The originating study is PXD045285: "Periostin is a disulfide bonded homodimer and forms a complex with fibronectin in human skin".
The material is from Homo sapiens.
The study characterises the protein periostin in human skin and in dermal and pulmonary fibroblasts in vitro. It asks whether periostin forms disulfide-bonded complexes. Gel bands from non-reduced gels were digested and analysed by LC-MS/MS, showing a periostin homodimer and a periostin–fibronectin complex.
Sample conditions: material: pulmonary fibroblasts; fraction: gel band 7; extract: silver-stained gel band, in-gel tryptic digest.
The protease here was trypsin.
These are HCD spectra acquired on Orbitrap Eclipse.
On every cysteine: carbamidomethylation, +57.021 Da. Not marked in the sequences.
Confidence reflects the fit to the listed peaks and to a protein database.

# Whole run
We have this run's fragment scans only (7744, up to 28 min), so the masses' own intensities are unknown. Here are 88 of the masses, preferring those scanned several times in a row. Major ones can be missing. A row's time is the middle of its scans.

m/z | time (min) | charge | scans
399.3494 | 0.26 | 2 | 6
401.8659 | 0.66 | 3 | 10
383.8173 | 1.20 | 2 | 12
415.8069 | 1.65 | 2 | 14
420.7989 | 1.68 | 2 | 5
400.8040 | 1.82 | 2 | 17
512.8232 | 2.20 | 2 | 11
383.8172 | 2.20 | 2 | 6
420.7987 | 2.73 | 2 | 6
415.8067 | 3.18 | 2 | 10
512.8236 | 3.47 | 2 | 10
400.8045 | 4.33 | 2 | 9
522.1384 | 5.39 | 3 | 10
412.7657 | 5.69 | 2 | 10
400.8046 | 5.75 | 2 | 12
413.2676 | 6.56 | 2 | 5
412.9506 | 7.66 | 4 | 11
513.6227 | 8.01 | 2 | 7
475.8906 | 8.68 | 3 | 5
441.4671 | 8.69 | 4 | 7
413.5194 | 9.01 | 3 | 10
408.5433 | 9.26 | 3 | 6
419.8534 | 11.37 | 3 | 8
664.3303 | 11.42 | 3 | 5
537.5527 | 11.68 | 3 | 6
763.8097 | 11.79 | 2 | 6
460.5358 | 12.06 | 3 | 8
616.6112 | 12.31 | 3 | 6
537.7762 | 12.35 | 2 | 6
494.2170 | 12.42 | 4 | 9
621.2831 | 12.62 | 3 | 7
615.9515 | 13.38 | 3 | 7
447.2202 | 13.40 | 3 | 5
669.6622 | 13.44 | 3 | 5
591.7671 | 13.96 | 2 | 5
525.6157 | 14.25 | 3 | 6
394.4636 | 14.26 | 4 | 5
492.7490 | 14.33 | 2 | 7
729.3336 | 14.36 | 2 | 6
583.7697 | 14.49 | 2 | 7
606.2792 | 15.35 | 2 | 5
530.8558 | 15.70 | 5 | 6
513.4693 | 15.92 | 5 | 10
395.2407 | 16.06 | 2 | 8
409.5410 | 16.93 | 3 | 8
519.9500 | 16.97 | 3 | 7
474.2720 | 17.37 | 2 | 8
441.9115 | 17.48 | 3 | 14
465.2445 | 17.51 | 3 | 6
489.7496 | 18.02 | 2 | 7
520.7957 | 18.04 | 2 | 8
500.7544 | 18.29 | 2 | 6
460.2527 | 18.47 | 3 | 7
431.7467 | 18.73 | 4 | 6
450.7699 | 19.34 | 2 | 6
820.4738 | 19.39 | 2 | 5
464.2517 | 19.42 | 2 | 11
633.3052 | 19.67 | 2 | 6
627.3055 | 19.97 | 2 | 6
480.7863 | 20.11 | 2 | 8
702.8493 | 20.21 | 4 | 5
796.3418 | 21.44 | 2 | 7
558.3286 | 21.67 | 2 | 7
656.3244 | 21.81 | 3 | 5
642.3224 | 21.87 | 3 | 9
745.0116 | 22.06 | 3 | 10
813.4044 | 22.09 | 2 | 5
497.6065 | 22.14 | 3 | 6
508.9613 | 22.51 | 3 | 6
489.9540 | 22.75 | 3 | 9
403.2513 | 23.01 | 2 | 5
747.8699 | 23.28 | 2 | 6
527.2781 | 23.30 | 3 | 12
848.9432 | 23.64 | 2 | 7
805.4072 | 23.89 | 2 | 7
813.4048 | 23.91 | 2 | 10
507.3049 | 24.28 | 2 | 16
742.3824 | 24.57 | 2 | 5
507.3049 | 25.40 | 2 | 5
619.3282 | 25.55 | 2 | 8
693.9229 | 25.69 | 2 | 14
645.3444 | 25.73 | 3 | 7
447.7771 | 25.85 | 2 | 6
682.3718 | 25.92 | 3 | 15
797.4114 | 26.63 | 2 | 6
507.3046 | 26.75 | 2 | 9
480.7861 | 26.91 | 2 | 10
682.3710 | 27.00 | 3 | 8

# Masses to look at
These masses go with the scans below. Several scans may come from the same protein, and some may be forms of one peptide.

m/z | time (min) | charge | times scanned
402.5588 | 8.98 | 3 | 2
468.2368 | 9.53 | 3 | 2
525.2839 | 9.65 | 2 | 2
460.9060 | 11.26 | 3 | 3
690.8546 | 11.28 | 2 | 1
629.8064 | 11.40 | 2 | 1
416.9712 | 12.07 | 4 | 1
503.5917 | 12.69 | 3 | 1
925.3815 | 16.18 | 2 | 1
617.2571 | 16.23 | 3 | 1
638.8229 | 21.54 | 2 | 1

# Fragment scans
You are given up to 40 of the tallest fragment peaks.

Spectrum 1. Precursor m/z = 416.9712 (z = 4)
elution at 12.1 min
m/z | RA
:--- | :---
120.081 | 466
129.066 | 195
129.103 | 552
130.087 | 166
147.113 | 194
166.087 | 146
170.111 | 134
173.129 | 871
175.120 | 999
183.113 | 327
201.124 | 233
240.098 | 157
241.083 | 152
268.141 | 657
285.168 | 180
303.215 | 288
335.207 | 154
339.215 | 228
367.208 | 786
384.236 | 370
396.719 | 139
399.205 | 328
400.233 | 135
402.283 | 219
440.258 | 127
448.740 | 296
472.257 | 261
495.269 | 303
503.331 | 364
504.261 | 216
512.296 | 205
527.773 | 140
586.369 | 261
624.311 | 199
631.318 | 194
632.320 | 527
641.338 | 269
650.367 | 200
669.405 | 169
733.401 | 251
Fragment assignments:
mz,ion
175.120,y(1)+ +R
303.215,y(2)+ +K
402.283,y(3)+ +V
503.331,y(4)+ +T
650.367,y(5)+ +M[Oxidation]
399.205,y(6)++ +M[Oxidation]
448.740,y(7)++ +V
285.168,b(2)+ +QR
384.236,b(3)+ +V
512.296,b(4)+ +Q
641.338,b(5)+ +E
586.369,y(5)-CH4SO+
733.401,y(6)-CH4SO+
504.261,y(8)-NH3++
632.320,y(10)-H2O++
268.141,b(2)-NH3+
367.208,b(3)-NH3+
495.269,b(4)-NH3+
624.311,b(5)-NH3+
173.129,int TV-CO
183.113,int TV-H2O
201.124,int TV
Proposed peptide: QRVQEQVM[Oxidation]M[Oxidation]TVKR
P(correct): 0.99
Protein: Plakophilin-1 (PKP1, Q13835)

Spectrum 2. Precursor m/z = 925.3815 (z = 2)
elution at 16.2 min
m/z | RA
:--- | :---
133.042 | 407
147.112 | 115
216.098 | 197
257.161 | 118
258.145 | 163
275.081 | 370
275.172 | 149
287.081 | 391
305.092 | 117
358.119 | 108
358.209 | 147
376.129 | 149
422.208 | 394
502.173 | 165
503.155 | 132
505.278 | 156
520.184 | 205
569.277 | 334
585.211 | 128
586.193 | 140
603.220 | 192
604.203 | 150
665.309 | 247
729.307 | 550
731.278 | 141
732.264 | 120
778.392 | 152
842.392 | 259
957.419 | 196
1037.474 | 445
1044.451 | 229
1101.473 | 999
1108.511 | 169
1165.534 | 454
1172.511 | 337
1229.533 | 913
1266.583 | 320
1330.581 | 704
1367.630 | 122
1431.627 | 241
Fragment assignments:
mz,ion
147.112,y(1)+ +K
275.172,y(2)+ +Q
422.208,y(3)+ +M[Oxidation]
569.277,y(4)+ +F
729.307,y(5)+ +C
842.392,y(6)+ +I
957.419,y(7)+ +D
1044.451,y(8)+ +S
1101.473,y(9)+ +G
1172.511,y(10)+ +A
1229.533,y(11)+ +G
1330.581,y(12)+ +T
1431.627,y(13)+ +T
305.092,b(3)+ +GSC
520.184,b(5)+ +NT
257.161,y(2)-H2O+
258.145,y(2)-NH3+
358.209,y(3)-CH4SO+
505.278,y(4)-CH4SO+
665.309,y(5)-CH4SO+
778.392,y(6)-CH4SO+
1037.474,y(9)-CH4SO+
1108.511,y(10)-CH4SO+
1165.534,y(11)-CH4SO+
1266.583,y(12)-CH4SO+
1367.630,y(13)-CH4SO+
287.081,b(3)-H2O+
502.173,b(5)-H2O+
503.155,b(5)-NH3+
603.220,b(6)-H2O+
604.203,b(6)-NH3+
731.278,b(8)-H2O+
732.264,b(8)-NH3+
216.098,int NT
275.081,int CN
358.119,int CNT-H2O
376.129,int CNT
133.042,imm(C(cam))
Proposed peptide: GSCNTTGAGSDICFM[Oxidation]QK
P(correct): 0.99
Protein: Plakophilin-1 (PKP1, Q13835)

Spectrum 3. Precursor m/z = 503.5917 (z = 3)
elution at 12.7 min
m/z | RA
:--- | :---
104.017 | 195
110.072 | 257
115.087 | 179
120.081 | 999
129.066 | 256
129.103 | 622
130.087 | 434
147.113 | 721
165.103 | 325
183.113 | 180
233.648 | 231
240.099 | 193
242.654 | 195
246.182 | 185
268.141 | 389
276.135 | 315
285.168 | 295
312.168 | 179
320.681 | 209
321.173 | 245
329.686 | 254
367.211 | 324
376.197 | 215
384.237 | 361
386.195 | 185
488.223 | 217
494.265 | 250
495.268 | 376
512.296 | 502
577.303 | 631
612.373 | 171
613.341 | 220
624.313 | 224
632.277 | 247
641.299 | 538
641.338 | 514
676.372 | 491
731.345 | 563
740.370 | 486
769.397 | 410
Compared with scan 1, the neutral mass is about 156.10 Da lighter. Recurring here: scan 1's b(2)+, b(3)+, b(4)+ and b(5)+. Shifted by that mass: that scan's y(2)+ to 147.113 (y(1)+ here), y(3)+ to 246.182 (y(2)+ here), y(5)+ to 494.265 (y(4)+ here).
Fragment assignments:
mz,ion
147.113,y(1)+ +K
246.182,y(2)+ +V
494.265,y(4)+ +M[Oxidation]T
641.299,y(5)+ +M[Oxidation]
740.370,y(6)+ +V
285.168,b(2)+ +QR
384.237,b(3)+ +V
512.296,b(4)+ +Q
641.338,b(5)+ +E
321.173,b(5)++
769.397,b(6)+ +Q
129.103,y(1)-H2O+
130.087,y(1)-NH3+
577.303,y(5)-CH4SO+
676.372,y(6)-CH4SO+
268.141,b(2)-NH3+
367.211,b(3)-NH3+
495.268,b(4)-NH3+
624.313,b(5)-NH3+
312.168,b(5)-H2O++
376.197,b(6)-H2O++
613.341,a(5)+
Proposed peptide: QRVQEQVM[Oxidation]M[Oxidation]TVK
P(correct): 0.99
Protein: Plakophilin-1 (PKP1, Q13835)

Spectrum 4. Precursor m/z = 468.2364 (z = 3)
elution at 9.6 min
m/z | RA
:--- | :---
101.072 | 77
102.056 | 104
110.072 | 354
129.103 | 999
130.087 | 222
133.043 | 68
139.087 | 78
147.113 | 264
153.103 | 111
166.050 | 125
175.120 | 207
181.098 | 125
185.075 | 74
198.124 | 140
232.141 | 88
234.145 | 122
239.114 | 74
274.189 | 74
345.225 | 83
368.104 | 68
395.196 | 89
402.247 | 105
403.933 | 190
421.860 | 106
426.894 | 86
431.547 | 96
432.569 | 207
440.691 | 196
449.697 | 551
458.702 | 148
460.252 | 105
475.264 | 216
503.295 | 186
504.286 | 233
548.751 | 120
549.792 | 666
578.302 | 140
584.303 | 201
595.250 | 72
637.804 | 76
Fragment assignments:
mz,ion
147.113,y(1)+ +K
234.145,y(2)+ +S
637.804,y(11)++
129.103,y(1)-H2O+
130.087,y(1)-NH3+
133.043,imm(C(cam))
Proposed peptide: KCPVRPP[Oxidation]SCASK
P(correct): 0.10
Not ruled out: KCP[Oxidation]VRPPSCASK - 0.10; KCPVRP[Oxidation]PSCASK - 0.10; none of these - 0.70
The doubt is over which residue is modified.
Protein: Plakophilin-1 (PKP1, Q13835), if the peptide is right

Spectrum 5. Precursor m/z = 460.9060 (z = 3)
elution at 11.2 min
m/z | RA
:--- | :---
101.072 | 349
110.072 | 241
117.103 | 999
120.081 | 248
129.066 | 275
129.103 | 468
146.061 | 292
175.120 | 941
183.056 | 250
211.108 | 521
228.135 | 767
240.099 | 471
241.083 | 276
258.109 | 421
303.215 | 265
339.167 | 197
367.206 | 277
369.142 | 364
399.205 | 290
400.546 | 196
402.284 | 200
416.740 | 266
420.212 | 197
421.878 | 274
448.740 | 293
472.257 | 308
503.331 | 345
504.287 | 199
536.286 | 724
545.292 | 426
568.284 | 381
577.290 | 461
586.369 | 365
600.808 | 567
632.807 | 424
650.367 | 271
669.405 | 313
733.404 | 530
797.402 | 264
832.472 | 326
Compared with scan 1, this peptide measures about 284.16 Da lighter. Recurring here: scan 1's y(1)+, y(2)+, y(3)+, y(4)+, y(5)+, y(6)++ and y(7)++. Moved by the same mass: scan 1's b(4)+ to 228.135 (b(2)+ here).
Fragment assignments:
mz,ion
175.120,y(1)+ +R
303.215,y(2)+ +K
402.284,y(3)+ +V
503.331,y(4)+ +T
650.367,y(5)+ +M[Oxidation]
797.402,y(6)+ +M[Oxidation]
399.205,y(6)++
448.740,y(7)++ +V
577.290,y(9)++ +EQ
228.135,b(2)+ +VQ
586.369,y(5)-CH4SO+
733.404,y(6)-CH4SO+
367.206,y(6)-CH4SO++
832.472,y(7)-CH4SO+
416.740,y(7)-CH4SO++
545.292,y(9)-CH4SO++
568.284,y(9)-H2O++
632.807,y(10)-NH3++
211.108,b(2)-NH3+
339.167,b(3)-H2O+
101.072,imm(Q)
Proposed peptide: VQEQVM[Oxidation]M[Oxidation]TVKR
P(correct): 0.99
Protein: Plakophilin-1 (PKP1, Q13835)

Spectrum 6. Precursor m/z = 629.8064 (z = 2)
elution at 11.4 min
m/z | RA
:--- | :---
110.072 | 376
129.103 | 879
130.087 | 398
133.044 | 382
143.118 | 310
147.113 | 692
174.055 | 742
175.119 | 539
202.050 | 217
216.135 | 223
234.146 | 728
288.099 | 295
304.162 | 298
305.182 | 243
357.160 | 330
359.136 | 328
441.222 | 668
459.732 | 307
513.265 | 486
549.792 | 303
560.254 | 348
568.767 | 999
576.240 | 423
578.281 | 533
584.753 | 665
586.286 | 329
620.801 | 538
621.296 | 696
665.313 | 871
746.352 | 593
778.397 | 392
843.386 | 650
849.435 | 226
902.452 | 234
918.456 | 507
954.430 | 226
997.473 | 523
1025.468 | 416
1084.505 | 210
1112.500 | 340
Fragment assignments:
mz,ion
147.113,y(1)+ +K
234.146,y(2)+ +S
305.182,y(3)+ +A
746.352,y(7)+
902.452,y(8)+ +R
549.792,y(10)++ +PV
357.160,b(3)+ +CPV
513.265,b(4)+ +R
954.430,b(8)+
1025.468,b(9)+ +A
1112.500,b(10)+ +S
129.103,y(1)-H2O+
130.087,y(1)-NH3+
216.135,y(2)-H2O+
133.044,a(1)+
997.473,a(9)+
1084.505,a(10)+
620.801,p-H2O++
621.296,p-NH3++
Proposed peptide: CPVRPPSCASK
P(correct): 0.99
Protein: Plakophilin-1 (PKP1, Q13835)

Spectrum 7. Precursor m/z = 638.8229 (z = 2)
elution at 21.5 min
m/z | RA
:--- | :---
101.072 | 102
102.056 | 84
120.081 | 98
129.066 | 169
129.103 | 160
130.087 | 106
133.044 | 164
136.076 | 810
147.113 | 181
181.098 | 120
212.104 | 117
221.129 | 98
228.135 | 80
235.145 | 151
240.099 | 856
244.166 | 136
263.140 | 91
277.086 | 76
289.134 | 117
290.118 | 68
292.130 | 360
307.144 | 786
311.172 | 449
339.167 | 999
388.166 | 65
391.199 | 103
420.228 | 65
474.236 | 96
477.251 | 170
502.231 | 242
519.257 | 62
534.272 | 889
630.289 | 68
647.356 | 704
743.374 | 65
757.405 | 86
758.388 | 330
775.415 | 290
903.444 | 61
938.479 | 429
Fragment assignments:
mz,ion
147.113,y(1)+ +K
307.144,y(2)+ +C
420.228,y(3)+ +I
477.251,y(4)+ +G
534.272,y(5)+ +G
647.356,y(6)+ +L
775.415,y(7)+ +Q
938.479,y(8)+ +Y
240.099,b(2)+ +[Gln->pyro-Glu]-QQ
339.167,b(3)+ +V
502.231,b(4)+ +Y
630.289,b(5)+ +Q
743.374,b(6)+ +L
129.103,y(1)-H2O+
130.087,y(1)-NH3+
289.134,y(2)-H2O+
290.118,y(2)-NH3+
758.388,y(7)-NH3+
212.104,a(2)+
311.172,a(3)+
474.236,a(4)+
228.135,int QV
235.145,int VY-CO
263.140,int VY
292.130,int YQ
388.166,int GGIC
391.199,int QVY
519.257,int QVYQ
101.072,imm(Q)
133.044,imm(C(cam))
136.076,imm(Y)
Proposed peptide: [Gln->pyro-Glu]-QQVYQLGGICK
P(correct): 0.99
Protein: Plakophilin-1 (PKP1, Q13835)

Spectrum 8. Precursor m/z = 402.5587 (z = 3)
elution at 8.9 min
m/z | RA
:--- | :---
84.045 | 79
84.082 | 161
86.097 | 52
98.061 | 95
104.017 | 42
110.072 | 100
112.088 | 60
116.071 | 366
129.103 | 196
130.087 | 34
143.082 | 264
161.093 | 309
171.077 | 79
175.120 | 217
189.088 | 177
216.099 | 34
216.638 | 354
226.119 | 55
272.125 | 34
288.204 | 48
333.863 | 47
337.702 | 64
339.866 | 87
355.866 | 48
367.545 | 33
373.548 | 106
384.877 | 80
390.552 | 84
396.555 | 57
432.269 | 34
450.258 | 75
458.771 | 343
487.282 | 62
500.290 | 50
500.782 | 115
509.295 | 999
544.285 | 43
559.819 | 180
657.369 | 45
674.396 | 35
Fragment assignments:
mz,ion
175.120,y(1)+ +R
432.269,y(3)+ +TR
216.638,y(3)++
674.396,y(5)+ +LE
337.702,y(5)++
458.771,y(7)++ +NK
509.295,y(8)++ +T
339.866,y(8)+++
559.819,y(9)++ +T
373.548,y(9)+++
189.088,b(2)+ +ST
544.285,y(4)-NH3+
657.369,y(5)-NH3+
450.258,y(7)-NH3++
500.290,y(8)-H2O++
500.782,y(8)-NH3++
171.077,b(2)-H2O+
272.125,b(3)-H2O+
161.093,a(2)+
396.555,p-H2O+++
216.099,int TN
84.045,imm(E-H2O)
84.082,imm(K-NH3)
86.097,imm(L/I)
112.088,imm(R-NH3)
Proposed peptide: STTNKLETRR
P(correct): 0.99
Protein: Plakophilin-1 (PKP1, Q13835)

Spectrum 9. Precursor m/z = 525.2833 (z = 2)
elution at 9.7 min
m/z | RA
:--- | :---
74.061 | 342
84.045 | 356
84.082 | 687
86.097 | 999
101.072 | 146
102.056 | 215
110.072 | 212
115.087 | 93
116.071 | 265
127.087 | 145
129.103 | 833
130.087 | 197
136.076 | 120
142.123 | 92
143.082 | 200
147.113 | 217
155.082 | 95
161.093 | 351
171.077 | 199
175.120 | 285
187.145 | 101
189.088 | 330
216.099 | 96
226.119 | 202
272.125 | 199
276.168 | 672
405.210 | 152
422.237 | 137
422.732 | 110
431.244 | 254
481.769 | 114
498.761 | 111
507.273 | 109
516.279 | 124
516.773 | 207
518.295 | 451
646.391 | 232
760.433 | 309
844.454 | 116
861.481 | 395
Compared with scan 8, the neutral mass is about 156.10 Da lighter. Shared peaks include scan 8's b(2)+ and y(1)+. Shifted by that mass, divided by the ion's charge: that scan's y(3)+ to 276.168 (y(2)+ here), y(5)+ to 518.295 (y(4)+ here), y(8)++ to 431.244 (y(7)++ here), y(9)++ to 481.769 (y(8)++ here).
Fragment assignments:
mz,ion
175.120,y(1)+ +R
276.168,y(2)+ +T
405.210,y(3)+ +E
518.295,y(4)+ +L
646.391,y(5)+ +K
760.433,y(6)+ +N
861.481,y(7)+ +T
431.244,y(7)++
481.769,y(8)++ +T
189.088,b(2)+ +ST
844.454,y(7)-NH3+
422.237,y(7)-H2O++
422.732,y(7)-NH3++
171.077,b(2)-H2O+
272.125,b(3)-H2O+
161.093,a(2)+
516.279,p-H2O++
516.773,p-NH3++
216.099,int TN
74.061,imm(T)
84.045,imm(E-H2O)
84.082,imm(K-NH3)
86.097,imm(L/I)
102.056,imm(E)
Proposed peptide: STTNKLETR
P(correct): 0.99
Protein: Plakophilin-1 (PKP1, Q13835)

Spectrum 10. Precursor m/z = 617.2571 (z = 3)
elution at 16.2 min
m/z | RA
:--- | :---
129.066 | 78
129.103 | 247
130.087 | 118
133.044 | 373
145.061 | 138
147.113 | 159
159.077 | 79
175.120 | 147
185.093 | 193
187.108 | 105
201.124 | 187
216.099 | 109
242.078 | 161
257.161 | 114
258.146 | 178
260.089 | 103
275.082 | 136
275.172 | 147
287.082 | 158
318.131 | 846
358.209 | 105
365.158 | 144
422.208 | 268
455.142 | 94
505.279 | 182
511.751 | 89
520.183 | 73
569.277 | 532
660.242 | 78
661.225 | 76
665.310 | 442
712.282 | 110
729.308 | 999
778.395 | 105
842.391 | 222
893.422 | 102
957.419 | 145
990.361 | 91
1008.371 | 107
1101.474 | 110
The same neutral mass as scan 2, in a different charge state and at about the same time. The peaks in common include scan 2's y(1)+, y(2)+, y(3)+, y(4)+, y(5)+, y(6)+, y(7)+ and y(9)+.
Fragment assignments:
mz,ion
147.113,y(1)+ +K
275.172,y(2)+ +Q
422.208,y(3)+ +M[Oxidation]
569.277,y(4)+ +F
729.308,y(5)+ +C
365.158,y(5)++
842.391,y(6)+ +I
957.419,y(7)+ +D
1101.474,y(9)+ +GS
145.061,b(2)+ +GS
520.183,b(5)+ +CNT
1008.371,b(11)+
129.103,y(1)-H2O+
130.087,y(1)-NH3+
257.161,y(2)-H2O+
258.146,y(2)-NH3+
358.209,y(3)-CH4SO+
505.279,y(4)-CH4SO+
665.310,y(5)-CH4SO+
712.282,y(5)-NH3+
778.395,y(6)-CH4SO+
893.422,y(7)-CH4SO+
287.082,b(3)-H2O+
660.242,b(7)-H2O+
661.225,b(7)-NH3+
990.361,b(11)-H2O+
129.066,int GA
159.077,int TG
216.099,int NT
242.078,int GSD-H2O
260.089,int GSD
275.082,int CN
455.142,int CFM[Oxidation]
133.044,imm(C(cam))
Proposed peptide: GSCNTTGAGSDICFM[Oxidation]QK
P(correct): 0.99
Protein: Plakophilin-1 (PKP1, Q13835)

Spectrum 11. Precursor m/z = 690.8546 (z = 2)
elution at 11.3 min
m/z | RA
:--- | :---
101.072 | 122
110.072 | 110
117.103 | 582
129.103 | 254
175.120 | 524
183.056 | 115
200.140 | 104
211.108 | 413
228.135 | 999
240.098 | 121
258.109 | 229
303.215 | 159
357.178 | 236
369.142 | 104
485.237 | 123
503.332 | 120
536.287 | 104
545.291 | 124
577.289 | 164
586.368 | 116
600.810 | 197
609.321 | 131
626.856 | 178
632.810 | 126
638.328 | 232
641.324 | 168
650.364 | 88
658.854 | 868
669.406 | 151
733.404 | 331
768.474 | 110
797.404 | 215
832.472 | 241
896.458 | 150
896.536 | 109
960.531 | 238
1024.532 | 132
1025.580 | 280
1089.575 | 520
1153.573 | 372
The same neutral mass as scan 5, in a different charge state and at about the same time. Shared peaks include that scan's b(2)+, y(1)+, y(2)+, y(4)+, y(5)+, y(6)+ and y(9)++.
Fragment assignments:
mz,ion
175.120,y(1)+ +R
303.215,y(2)+ +K
503.332,y(4)+ +TV
650.364,y(5)+ +M[Oxidation]
797.404,y(6)+ +M[Oxidation]
1024.532,y(8)+ +QV
1153.573,y(9)+ +E
577.289,y(9)++
641.324,y(10)++ +Q
228.135,b(2)+ +VQ
357.178,b(3)+ +E
485.237,b(4)+ +Q
586.368,y(5)-CH4SO+
733.404,y(6)-CH4SO+
832.472,y(7)-CH4SO+
960.531,y(8)-CH4SO+
1089.575,y(9)-CH4SO+
545.291,y(9)-CH4SO++
609.321,y(10)-CH4SO++
632.810,y(10)-NH3++
211.108,b(2)-NH3+
200.140,a(2)+
658.854,p-CH4SO++
240.098,int QE-H2O
258.109,int QE
101.072,imm(Q)
Proposed peptide: VQEQVM[Oxidation]M[Oxidation]TVKR
P(correct): 0.99
Protein: Plakophilin-1 (PKP1, Q13835)

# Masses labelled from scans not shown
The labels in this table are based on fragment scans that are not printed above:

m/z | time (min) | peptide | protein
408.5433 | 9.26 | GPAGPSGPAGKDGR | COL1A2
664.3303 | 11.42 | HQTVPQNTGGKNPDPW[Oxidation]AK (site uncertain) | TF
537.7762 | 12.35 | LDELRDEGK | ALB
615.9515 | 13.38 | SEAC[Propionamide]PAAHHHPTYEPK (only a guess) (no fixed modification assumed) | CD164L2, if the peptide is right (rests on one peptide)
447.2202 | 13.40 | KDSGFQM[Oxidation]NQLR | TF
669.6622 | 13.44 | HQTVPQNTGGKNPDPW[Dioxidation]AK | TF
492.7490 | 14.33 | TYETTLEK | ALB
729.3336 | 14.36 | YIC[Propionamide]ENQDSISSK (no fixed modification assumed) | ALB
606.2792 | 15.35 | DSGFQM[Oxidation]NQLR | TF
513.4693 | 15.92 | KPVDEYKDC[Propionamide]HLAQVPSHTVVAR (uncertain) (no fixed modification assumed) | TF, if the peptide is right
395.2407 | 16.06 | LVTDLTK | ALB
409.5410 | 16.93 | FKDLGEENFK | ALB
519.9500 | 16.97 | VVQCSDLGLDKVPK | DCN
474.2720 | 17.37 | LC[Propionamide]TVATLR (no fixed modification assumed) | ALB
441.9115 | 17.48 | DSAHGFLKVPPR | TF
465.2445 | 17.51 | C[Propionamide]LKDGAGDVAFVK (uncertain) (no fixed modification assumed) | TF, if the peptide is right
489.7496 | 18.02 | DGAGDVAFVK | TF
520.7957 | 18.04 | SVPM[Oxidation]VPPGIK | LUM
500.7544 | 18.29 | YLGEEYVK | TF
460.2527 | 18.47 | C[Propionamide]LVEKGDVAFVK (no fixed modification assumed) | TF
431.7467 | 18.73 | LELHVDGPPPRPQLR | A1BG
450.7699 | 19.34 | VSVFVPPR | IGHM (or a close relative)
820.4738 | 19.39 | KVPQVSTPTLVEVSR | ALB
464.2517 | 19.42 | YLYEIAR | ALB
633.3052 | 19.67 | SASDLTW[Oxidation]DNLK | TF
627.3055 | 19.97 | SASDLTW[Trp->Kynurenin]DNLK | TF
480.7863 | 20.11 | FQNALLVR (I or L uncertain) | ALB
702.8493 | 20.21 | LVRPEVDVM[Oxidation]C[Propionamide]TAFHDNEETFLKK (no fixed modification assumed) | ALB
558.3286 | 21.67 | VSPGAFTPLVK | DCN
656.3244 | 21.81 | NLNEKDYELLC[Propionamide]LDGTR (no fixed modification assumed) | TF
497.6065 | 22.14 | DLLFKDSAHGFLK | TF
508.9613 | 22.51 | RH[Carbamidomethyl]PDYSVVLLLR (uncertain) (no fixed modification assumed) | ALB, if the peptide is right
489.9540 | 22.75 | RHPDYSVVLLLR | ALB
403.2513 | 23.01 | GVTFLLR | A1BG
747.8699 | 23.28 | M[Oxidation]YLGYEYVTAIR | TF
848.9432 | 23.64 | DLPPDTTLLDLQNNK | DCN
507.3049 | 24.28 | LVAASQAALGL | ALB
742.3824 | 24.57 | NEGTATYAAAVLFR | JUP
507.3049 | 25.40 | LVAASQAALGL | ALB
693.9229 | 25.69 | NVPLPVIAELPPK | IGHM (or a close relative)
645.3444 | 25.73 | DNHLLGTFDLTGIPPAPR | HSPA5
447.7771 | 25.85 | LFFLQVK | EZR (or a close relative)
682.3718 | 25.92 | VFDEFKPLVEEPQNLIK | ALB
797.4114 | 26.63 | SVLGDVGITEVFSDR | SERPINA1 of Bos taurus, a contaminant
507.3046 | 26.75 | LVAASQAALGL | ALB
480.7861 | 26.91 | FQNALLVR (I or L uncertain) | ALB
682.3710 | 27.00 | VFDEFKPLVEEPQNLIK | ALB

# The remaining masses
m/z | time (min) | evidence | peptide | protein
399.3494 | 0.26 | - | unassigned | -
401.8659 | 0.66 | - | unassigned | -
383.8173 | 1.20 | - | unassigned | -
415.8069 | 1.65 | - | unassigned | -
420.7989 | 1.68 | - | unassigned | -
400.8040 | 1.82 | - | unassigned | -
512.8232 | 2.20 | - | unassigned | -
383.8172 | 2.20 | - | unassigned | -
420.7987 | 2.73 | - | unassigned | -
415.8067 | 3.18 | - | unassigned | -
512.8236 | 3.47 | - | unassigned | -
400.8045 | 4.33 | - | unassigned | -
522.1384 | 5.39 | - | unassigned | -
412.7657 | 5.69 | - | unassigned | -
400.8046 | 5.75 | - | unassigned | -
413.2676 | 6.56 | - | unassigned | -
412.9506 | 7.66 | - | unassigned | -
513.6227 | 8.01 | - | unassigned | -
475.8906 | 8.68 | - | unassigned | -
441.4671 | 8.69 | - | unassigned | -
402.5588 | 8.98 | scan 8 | STTNKLETRR | PKP1
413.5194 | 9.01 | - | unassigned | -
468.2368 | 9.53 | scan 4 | KCPVRPP[Oxidation]SCASK (only a guess) | PKP1, if the peptide is right
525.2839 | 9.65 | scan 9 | STTNKLETR | PKP1
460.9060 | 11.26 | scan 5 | VQEQVM[Oxidation]M[Oxidation]TVKR | PKP1
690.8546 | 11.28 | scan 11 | VQEQVM[Oxidation]M[Oxidation]TVKR | PKP1
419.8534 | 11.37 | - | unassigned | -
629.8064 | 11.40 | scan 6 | CPVRPPSCASK | PKP1
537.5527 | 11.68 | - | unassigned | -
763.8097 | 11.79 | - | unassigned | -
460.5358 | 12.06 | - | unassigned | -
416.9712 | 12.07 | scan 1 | QRVQEQVM[Oxidation]M[Oxidation]TVKR | PKP1
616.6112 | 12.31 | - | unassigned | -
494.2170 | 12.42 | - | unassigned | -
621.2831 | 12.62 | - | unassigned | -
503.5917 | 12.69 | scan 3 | QRVQEQVM[Oxidation]M[Oxidation]TVK | PKP1
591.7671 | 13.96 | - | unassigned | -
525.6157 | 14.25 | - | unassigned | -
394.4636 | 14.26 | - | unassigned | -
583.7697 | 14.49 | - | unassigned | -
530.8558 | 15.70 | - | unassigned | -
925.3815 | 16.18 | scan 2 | GSCNTTGAGSDICFM[Oxidation]QK | PKP1
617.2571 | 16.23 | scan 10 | GSCNTTGAGSDICFM[Oxidation]QK | PKP1
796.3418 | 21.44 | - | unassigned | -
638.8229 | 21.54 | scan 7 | [Gln->pyro-Glu]-QQVYQLGGICK | PKP1
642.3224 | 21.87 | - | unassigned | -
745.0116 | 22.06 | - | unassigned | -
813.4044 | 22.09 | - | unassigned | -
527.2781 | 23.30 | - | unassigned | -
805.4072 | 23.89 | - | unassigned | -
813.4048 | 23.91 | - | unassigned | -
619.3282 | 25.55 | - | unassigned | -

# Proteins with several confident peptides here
- Scans 1, 2, 3, 5, 6, 7, 8, 9, 10 and 11: 8 peptides of Plakophilin-1 (PKP1, Q13835). These scans cover residues 39-51, 133-149, 199-209, 281-291 and 318-327 of its 747 residues. Scan 4 may belong here too.